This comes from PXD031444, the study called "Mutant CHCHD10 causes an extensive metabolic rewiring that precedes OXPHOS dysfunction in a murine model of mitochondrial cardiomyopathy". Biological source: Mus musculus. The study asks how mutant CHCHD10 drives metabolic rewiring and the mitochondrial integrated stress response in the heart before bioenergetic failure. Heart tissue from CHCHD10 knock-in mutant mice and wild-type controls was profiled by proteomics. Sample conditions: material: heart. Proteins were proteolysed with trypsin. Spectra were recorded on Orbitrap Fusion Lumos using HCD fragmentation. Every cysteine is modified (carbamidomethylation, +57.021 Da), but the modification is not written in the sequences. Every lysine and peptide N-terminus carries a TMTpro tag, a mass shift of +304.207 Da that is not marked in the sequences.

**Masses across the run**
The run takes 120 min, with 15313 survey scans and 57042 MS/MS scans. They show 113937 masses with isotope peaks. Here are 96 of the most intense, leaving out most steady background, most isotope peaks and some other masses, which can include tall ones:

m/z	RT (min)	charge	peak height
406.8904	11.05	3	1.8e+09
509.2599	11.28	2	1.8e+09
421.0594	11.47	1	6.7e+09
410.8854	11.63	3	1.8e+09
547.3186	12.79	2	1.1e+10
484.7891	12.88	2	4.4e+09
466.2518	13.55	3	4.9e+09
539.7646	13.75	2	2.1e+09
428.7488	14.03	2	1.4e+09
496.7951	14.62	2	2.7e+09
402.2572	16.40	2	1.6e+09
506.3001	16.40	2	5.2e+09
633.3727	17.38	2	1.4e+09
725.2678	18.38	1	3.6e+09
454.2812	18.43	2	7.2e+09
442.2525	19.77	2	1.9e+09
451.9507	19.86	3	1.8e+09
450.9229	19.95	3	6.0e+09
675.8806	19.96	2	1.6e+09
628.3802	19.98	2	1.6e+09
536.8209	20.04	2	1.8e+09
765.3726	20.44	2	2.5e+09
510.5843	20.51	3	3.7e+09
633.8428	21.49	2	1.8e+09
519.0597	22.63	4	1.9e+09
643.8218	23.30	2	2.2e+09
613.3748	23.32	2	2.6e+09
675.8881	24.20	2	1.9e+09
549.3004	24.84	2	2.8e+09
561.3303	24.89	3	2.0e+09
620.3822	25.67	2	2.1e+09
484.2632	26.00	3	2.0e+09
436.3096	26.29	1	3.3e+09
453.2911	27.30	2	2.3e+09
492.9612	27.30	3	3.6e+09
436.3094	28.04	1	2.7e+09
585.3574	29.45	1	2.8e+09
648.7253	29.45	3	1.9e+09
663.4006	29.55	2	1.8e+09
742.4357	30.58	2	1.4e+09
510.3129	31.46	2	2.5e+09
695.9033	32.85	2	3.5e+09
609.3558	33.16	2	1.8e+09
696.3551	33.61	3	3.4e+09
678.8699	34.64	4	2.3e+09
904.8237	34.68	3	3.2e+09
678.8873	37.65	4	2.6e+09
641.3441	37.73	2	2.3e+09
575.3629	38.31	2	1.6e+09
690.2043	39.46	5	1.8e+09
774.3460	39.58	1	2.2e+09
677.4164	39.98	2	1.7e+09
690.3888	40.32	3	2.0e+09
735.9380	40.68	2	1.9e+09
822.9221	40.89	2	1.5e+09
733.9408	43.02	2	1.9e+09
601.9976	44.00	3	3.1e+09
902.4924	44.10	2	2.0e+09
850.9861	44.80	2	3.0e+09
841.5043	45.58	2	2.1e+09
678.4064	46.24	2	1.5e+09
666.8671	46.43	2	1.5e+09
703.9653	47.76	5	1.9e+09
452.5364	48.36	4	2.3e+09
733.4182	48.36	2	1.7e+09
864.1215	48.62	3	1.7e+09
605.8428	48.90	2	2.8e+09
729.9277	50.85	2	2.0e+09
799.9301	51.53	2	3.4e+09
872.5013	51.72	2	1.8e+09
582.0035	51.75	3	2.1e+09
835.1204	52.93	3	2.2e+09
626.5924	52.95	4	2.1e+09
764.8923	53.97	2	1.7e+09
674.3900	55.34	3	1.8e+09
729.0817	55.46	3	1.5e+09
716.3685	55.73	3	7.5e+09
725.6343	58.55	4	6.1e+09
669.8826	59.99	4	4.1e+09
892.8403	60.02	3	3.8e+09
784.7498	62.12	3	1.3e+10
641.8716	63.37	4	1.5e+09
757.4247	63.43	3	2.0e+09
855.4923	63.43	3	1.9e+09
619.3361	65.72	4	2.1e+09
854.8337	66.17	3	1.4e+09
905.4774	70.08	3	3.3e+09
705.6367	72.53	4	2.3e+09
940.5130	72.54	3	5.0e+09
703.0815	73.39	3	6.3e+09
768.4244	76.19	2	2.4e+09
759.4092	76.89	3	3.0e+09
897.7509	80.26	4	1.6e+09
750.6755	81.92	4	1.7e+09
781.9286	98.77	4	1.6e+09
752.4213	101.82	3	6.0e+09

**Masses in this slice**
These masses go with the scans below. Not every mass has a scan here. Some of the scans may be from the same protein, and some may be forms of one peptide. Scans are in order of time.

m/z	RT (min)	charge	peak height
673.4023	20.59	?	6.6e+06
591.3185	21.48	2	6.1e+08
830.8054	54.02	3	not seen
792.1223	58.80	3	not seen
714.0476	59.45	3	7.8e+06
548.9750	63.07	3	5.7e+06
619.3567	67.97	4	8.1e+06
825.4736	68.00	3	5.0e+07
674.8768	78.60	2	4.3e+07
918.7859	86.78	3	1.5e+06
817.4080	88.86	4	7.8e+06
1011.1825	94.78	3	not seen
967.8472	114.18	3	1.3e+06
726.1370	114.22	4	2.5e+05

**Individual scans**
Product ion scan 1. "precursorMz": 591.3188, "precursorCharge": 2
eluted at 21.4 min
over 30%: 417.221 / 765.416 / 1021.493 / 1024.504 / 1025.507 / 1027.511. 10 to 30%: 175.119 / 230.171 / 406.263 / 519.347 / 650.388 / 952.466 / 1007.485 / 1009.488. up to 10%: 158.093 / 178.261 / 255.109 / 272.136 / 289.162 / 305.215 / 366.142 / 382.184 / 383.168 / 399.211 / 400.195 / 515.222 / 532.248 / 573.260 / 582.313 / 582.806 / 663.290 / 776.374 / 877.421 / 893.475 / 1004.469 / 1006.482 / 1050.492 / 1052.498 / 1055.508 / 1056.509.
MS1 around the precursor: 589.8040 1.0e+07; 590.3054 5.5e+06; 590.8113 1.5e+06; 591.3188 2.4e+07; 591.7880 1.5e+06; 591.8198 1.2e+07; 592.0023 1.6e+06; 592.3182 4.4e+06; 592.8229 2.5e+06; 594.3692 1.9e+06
ID: TIMDQNR, probability 0.99
Interpreted peaks: 175.119 = y1 | 289.162 = y2 | 417.221 = y3 | 532.248 = y4 | 663.290 = y5 | 776.374 = y6 | 406.263 = b1 | 519.347 = b2 | 650.388 = b3 | 765.416 = b4 | 893.475 = b5 | 158.093 = y1-NH3 | 272.136 = y2-NH3 | 399.211 = y3-H2O | 400.195 = y3-NH3 | 515.222 = y4-NH3 | 582.313 = prec-H2O 2+ | 582.806 = prec-NH3 2+ | 305.215 = intact tag

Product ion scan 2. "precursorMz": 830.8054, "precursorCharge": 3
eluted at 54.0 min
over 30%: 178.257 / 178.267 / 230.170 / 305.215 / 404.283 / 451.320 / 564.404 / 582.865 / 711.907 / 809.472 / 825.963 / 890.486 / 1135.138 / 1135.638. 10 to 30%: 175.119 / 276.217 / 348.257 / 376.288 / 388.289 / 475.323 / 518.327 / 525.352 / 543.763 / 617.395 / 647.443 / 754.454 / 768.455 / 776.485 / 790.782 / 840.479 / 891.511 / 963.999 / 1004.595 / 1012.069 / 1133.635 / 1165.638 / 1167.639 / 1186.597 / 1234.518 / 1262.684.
ID: VNVKN(+0.98)EEIDEM(+15.99)IK, probability 0.99
Interpreted peaks: 451.320 = y1 | 564.404 = y2 | 840.479 = y4 | 404.283 = b1 | 518.327 = b2 | 617.395 = b3 | 525.352 = b4 2+ | 582.865 = b5 2+ | 711.907 = b7 2+ | 768.455 = b8 2+ | 825.963 = b9 2+ | 890.486 = b10 2+ | 963.999 = b11 2+ | 647.443 = y3-CH4SO | 776.485 = y4-CH4SO | 891.511 = y5-CH4SO | 1004.595 = y6-CH4SO | 1133.635 = y7-CH4SO | 1262.684 = y8-CH4SO | 376.288 = a1 | 809.472 = prec-CH4SO 3+ | 305.215 = intact tag

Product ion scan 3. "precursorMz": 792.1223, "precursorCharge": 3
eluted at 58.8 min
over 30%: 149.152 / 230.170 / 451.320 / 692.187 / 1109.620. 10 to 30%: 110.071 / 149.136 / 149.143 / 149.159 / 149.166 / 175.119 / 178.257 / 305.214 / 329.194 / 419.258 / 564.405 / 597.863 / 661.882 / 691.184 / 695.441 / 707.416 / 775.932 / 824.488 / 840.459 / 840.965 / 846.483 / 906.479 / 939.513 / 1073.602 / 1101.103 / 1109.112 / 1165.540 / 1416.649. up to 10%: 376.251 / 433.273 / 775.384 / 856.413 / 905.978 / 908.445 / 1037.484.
Compared with scan 2, this peptide measures about 116.05 Da lighter. Shared peaks include that scan's y1 and y2. Moved by the same mass, divided by the ion's charge: that scan's b11 2+ to 905.978 (b10 2+ here).
ID: NVKNEEIDEMIK, probability 0.99
Interpreted peaks: 451.320 = y1 | 564.405 = y2 | 695.441 = y3 | 824.488 = y4 | 939.513 = y5 | 419.258 = b1 | 661.882 = b6 2+ | 775.932 = b8 2+ | 840.459 = b9 2+ | 905.978 = b10 2+ | 305.214 = intact tag | 840.965 = b9 2+ 13C | 906.479 = b10 2+ 13C

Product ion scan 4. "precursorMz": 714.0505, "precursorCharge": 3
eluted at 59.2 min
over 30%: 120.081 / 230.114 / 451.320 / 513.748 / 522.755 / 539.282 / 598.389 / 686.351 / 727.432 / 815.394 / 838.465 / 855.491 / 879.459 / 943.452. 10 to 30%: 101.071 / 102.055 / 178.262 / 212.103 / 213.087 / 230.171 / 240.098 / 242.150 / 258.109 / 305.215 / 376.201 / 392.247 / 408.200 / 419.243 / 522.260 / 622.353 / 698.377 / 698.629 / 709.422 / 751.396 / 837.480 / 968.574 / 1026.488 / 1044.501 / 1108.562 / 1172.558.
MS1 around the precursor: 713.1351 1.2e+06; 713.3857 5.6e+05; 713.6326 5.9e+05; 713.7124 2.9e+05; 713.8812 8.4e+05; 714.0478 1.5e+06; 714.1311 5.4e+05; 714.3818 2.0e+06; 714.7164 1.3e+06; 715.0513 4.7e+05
ID: SM(+15.99)FEQTQIQEFK, probability 0.99
Interpreted peaks: 451.320 = y1 | 598.389 = y2 | 727.432 = y3 | 855.491 = y4 | 968.574 = y5 | 392.247 = b1 | 539.282 = b2 | 686.351 = b3 | 815.394 = b4 | 943.452 = b5 | 1044.501 = b6 | 1172.558 = b7 | 709.422 = y3-H2O | 837.480 = y4-H2O | 838.465 = y4-NH3 | 419.243 = y4-H2O 2+ | 622.353 = b3-CH4SO | 751.396 = b4-CH4SO | 879.459 = b5-CH4SO | 1026.488 = b6-H2O | 1108.562 = b7-CH4SO | 212.103 = int. QT-H2O | 230.114 = int. QT | 240.098 = int. EQ-H2O | 242.150 = int. QI | 258.109 = int. EQ | 101.071 = imm(Q) | 102.055 = imm(E) | 120.081 = imm(F) | 305.215 = intact tag

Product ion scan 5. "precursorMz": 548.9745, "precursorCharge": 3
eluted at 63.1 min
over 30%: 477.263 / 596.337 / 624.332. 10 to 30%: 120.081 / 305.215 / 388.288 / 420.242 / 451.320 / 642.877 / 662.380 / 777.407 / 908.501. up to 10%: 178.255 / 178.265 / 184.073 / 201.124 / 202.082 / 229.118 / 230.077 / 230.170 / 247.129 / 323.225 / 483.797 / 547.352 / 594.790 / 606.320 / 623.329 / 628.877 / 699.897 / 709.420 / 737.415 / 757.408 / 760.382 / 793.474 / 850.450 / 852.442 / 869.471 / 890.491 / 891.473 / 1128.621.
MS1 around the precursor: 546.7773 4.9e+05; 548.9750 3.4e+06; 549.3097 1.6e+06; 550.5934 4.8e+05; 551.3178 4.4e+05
ID: DGFIDKNDL, probability 0.99
Interpreted peaks: 247.129 = y2 | 793.474 = y4 | 908.501 = y5 | 420.242 = b1 | 477.263 = b2 | 624.332 = b3 | 737.415 = b4 | 852.442 = b5 | 642.877 = b6 2+ | 699.897 = b7 2+ | 757.408 = b8 2+ | 229.118 = y2-H2O | 890.491 = y5-H2O | 891.473 = y5-NH3 | 606.320 = b3-H2O | 596.337 = a3 | 709.420 = a4 | 202.082 = int. ND-CO | 230.077 = int. ND | 547.352 = int. KN | 662.380 = int. DKN | 777.407 = int. DKND | 120.081 = imm(F) | 305.215 = intact tag

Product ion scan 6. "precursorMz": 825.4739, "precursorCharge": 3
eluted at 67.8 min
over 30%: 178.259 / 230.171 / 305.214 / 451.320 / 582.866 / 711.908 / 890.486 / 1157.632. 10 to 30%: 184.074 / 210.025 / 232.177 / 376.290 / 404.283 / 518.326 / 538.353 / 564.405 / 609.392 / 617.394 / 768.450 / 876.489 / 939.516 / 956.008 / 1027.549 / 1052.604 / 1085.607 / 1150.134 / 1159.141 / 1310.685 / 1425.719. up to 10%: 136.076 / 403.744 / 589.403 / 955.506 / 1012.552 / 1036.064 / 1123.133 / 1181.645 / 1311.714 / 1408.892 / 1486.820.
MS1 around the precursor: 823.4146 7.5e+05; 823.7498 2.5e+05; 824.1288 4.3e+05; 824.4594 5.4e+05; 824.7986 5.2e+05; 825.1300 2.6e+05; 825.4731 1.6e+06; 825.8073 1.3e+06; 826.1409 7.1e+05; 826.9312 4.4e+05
Against scan 2, the neutral mass is about 15.99 Da lighter. Shared peaks include scan 2's b2, b3, b5 2+, b7 2+, b8 2+, b10 2+, y1 and y2. Shifted by that mass, divided by the ion's charge: scan 2's b11 2+ to 956.008.
ID: VNVKN(+0.98)EEIDEMIK, probability 0.99
Interpreted peaks: 451.320 = y1 | 564.405 = y2 | 939.516 = y5 | 1052.604 = y6 | 1181.645 = y7 | 1310.685 = y8 | 1425.719 = y9 | 1036.064 = y12 2+ | 404.283 = b1 | 518.326 = b2 | 617.394 = b3 | 582.866 = b5 2+ | 711.908 = b7 2+ | 768.450 = b8 2+ | 890.486 = b10 2+ | 956.008 = b11 2+ | 1012.552 = b12 2+ | 403.744 = y4-H2O 2+ | 1027.549 = y12-NH3 2+ | 376.290 = a1 | 589.403 = a3 | 305.214 = intact tag

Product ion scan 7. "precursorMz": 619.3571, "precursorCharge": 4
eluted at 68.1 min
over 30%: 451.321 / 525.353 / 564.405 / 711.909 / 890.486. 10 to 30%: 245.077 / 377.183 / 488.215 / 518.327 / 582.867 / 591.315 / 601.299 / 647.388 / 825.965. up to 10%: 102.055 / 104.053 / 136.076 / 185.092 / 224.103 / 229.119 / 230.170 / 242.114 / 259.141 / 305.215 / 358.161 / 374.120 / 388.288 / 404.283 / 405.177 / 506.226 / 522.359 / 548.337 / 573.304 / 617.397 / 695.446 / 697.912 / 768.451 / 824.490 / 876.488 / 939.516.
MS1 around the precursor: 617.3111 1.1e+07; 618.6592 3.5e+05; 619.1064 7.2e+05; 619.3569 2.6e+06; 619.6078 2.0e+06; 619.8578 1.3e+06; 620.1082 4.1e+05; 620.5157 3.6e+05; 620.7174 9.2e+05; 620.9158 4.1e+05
The same neutral mass as scan 6, at another charge and at about the same time. Shared peaks include scan 6's b3, b5 2+, b7 2+, b8 2+, b10 2+, y1, y2 and y5.
ID: VNVKN(+0.98)EEIDEMIK, probability 0.99
Interpreted peaks: 451.321 = y1 | 564.405 = y2 | 695.446 = y3 | 824.490 = y4 | 939.516 = y5 | 404.283 = b1 | 518.327 = b2 | 617.397 = b3 | 525.353 = b4 2+ | 582.867 = b5 2+ | 647.388 = b6 2+ | 711.909 = b7 2+ | 768.451 = b8 2+ | 825.965 = b9 2+ | 890.486 = b10 2+ | 229.119 = int. ID | 245.077 = int. N(+0.98)E | 358.161 = int. EID | 374.120 = int. N(+0.98)EE | 548.337 = int. KN(+0.98) | 102.055 = imm(E) | 104.053 = imm(M) | 305.215 = intact tag

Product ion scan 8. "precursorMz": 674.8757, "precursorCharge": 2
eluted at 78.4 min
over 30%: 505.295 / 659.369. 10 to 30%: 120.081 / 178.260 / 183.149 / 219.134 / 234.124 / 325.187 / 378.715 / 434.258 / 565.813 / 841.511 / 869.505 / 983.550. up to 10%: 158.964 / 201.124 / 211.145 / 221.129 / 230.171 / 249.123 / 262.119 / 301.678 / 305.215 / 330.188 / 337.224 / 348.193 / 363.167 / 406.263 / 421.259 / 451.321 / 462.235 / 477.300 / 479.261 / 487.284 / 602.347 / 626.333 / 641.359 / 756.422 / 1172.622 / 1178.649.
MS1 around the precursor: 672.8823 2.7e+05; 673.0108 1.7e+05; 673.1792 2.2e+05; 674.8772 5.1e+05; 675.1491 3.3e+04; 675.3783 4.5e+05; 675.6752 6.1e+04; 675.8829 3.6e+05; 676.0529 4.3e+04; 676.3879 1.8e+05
ID: EAPGPINFTV, probability 0.99
Interpreted peaks: 219.134 = y2 | 434.258 = b1 | 505.295 = b2 | 602.347 = b3 | 659.369 = b4 | 756.422 = b5 | 869.505 = b6 | 983.550 = b7 | 201.124 = y2-H2O | 348.193 = y3-H2O | 462.235 = y4-H2O | 487.284 = b2-H2O | 641.359 = b4-H2O | 406.263 = a1 | 477.300 = a2 | 841.511 = a6 | 183.149 = int. PI-CO | 211.145 = int. PI | 221.129 = int. FT-CO | 234.124 = int. NF-CO | 249.123 = int. FT | 262.119 = int. NF | 325.187 = int. PIN | 363.167 = int. NFT | 479.261 = int. PGPIN | 626.333 = int. PGPINF | 120.081 = imm(F) | 305.215 = intact tag

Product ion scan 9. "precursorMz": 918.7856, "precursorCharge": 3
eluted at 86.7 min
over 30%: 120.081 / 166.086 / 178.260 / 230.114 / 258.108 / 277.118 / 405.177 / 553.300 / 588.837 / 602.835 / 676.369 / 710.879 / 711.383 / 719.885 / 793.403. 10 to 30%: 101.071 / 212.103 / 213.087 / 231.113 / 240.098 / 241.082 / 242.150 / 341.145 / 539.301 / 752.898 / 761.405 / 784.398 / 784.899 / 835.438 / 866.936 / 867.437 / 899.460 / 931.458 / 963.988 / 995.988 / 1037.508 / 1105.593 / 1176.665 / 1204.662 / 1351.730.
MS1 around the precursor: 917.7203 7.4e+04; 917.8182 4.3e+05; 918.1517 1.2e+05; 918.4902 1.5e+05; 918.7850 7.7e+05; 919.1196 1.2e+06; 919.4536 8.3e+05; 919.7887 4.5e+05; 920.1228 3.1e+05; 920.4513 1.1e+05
ID: RIEGGSSNVFSM(+15.99)FEQTQIQEF, probability 0.90
Interpreted peaks: 166.086 = y1 | 1105.593 = b8 | 553.300 = b8 2+ | 1204.662 = b9 | 602.835 = b9 2+ | 1351.730 = b10 | 676.369 = b10 2+ | 719.885 = b11 2+ | 793.403 = b12 2+ | 866.936 = b13 2+ | 931.458 = b14 2+ | 277.118 = y2-H2O | 405.177 = y3-H2O | 710.879 = b11-H2O 2+ | 784.398 = b12-H2O 2+ | 1037.508 = b16-NH3 2+ | 1176.665 = a9 | 212.103 = int. QT-H2O | 230.114 = int. QT | 240.098 = int. EQ-H2O | 242.150 = int. QI | 258.108 = int. EQ | 101.071 = imm(Q) | 120.081 = imm(F) | 711.383 = b11-H2O 2+ 13C | 784.899 = b12-H2O 2+ 13C | 867.437 = b13 2+ 13C

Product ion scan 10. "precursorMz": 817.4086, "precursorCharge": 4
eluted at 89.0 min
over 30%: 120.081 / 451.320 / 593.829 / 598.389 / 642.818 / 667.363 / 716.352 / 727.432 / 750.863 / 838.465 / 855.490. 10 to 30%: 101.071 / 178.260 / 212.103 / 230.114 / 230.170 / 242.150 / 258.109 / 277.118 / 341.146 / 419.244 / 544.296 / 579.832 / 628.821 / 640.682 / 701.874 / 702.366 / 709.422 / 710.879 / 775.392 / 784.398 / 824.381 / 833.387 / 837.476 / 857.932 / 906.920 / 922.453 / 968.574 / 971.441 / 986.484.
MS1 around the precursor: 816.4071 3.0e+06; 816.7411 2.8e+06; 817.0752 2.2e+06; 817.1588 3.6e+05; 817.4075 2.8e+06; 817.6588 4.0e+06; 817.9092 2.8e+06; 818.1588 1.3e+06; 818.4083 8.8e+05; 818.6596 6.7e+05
Relative to scan 4, this peptide measures about 1126.48 Da heavier. Shared peaks include that scan's y1, y2, y3, y4 and y5.
ID: RIEGGSS(+79.97)NVFSM(+15.99)FEQTQIQEFK, probability 0.55; else RIEGGS(+79.97)SNVFSM(+15.99)FEQTQIQEFK, probability 0.40
Same sequence; the site is what is uncertain.
Interpreted peaks for the leading candidate: 451.320 = y1 | 598.389 = y2 | 727.432 = y3 | 855.490 = y4 | 968.574 = y5 | 642.818 = b9 2+ | 716.352 = b10 2+ | 833.387 = b12 2+ | 906.920 = b13 2+ | 971.441 = b14 2+ | 709.422 = y3-H2O | 837.476 = y4-H2O | 838.465 = y4-NH3 | 419.244 = y4-H2O 2+ | 544.296 = b8-H3PO4 2+ | 593.829 = b9-H3PO4 2+ | 667.363 = b10-H3PO4 2+ | 710.879 = b11-H3PO4 2+ | 750.863 = b11-H2O 2+ | 784.398 = b12-H3PO4 2+ | 824.381 = b12-H2O 2+ | 857.932 = b13-H3PO4 2+ | 922.453 = b14-H3PO4 2+ | 986.484 = b15-H3PO4 2+ | 212.103 = int. QT-H2O | 230.114 = int. QT | 242.150 = int. QI | 258.109 = int. EQ | 277.118 = int. FE | 101.071 = imm(Q) | 120.081 = imm(F)

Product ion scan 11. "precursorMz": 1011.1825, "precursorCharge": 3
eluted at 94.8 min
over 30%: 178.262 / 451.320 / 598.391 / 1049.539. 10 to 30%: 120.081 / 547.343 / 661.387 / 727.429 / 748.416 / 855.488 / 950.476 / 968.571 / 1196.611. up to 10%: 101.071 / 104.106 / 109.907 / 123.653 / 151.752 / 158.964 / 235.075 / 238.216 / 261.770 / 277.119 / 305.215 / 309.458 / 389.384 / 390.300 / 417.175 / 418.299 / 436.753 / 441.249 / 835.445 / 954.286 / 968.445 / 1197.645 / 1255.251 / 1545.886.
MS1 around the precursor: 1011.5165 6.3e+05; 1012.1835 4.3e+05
Relative to scan 4, the neutral mass is about 891.40 Da heavier. Recurring here: that scan's y1, y2, y3, y4 and y5.
ID: IEGGSSN(+0.98)VFSM(+15.99)FEQTQIQEFK, probability 0.99
Interpreted peaks: 451.320 = y1 | 598.391 = y2 | 727.429 = y3 | 855.488 = y4 | 968.571 = y5 | 418.299 = b1 | 547.343 = b2 | 661.387 = b4 | 748.416 = b5 | 835.445 = b6 | 950.476 = b7 | 1049.539 = b8 | 1196.611 = b9 | 390.300 = a1 | 235.075 = int. SM(+15.99) | 277.119 = int. FE | 101.071 = imm(Q) | 120.081 = imm(F) | 305.215 = intact tag

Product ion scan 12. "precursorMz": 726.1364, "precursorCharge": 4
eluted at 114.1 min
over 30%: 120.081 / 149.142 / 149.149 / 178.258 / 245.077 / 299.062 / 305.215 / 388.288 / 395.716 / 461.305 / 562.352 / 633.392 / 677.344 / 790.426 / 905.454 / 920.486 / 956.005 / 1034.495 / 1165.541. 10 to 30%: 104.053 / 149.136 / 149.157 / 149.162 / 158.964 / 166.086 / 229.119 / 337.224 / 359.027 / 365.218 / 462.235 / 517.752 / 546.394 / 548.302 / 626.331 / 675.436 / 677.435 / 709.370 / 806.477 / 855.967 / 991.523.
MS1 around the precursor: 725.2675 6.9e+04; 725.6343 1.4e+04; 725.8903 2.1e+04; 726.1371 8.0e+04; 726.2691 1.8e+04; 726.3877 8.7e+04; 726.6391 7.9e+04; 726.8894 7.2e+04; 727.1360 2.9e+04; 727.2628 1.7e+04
ID: NEEIDEMIKEAPGPINFTVF, probability 0.99
Interpreted peaks: 166.086 = y1 | 991.523 = y9 | 548.302 = b2 | 677.344 = b3 | 790.426 = b4 | 905.454 = b5 | 1034.495 = b6 | 1165.541 = b7 | 855.967 = b9 2+ | 920.486 = b10 2+ | 956.005 = b11 2+ | 365.218 = int. PGPI | 462.235 = int. NFTV | 626.331 = int. PGPINF | 633.392 = int. KEA | 675.436 = int. IKE | 677.435 = int. MIK | 806.477 = int. EMIK | 104.053 = imm(M) | 120.081 = imm(F) | 305.215 = intact tag

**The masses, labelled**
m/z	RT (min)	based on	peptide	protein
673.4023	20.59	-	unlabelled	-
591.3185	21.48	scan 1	TIMDQNR	Myl2 (or a close relative)
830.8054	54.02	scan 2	VNVKN(+0.98)EEIDEM(+15.99)IK	Myl2
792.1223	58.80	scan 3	NVKNEEIDEMIK	Myl2
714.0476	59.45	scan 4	SM(+15.99)FEQTQIQEFK	Myl2
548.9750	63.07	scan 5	DGFIDKNDL	Myl2
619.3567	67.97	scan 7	VNVKN(+0.98)EEIDEMIK	Myl2
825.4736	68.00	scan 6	VNVKN(+0.98)EEIDEMIK	Myl2
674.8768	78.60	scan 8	EAPGPINFTV	Myl2 (or a close relative)
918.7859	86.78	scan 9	RIEGGSSNVFSM(+15.99)FEQTQIQEF	Myl2
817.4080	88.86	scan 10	RIEGGSS(+79.97)NVFSM(+15.99)FEQTQIQEFK (site uncertain)	Myl2
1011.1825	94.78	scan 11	IEGGSSN(+0.98)VFSM(+15.99)FEQTQIQEFK	Myl2
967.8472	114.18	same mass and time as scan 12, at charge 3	NEEIDEMIKEAPGPINFTVF	Myl2
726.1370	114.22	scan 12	NEEIDEMIKEAPGPINFTVF	Myl2

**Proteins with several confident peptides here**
- Scans 1, 2, 3, 4, 5, 6, 7, 8, 9, 10, 11 and 12: 10 peptides of Myosin regulatory light chain 2, ventricular/cardiac muscle isoform (Myl2, P51667). These scans cover residues 9-30, 34-49 and 59-82 of its 166 residues. 2 of the peptides could also come from a close relative.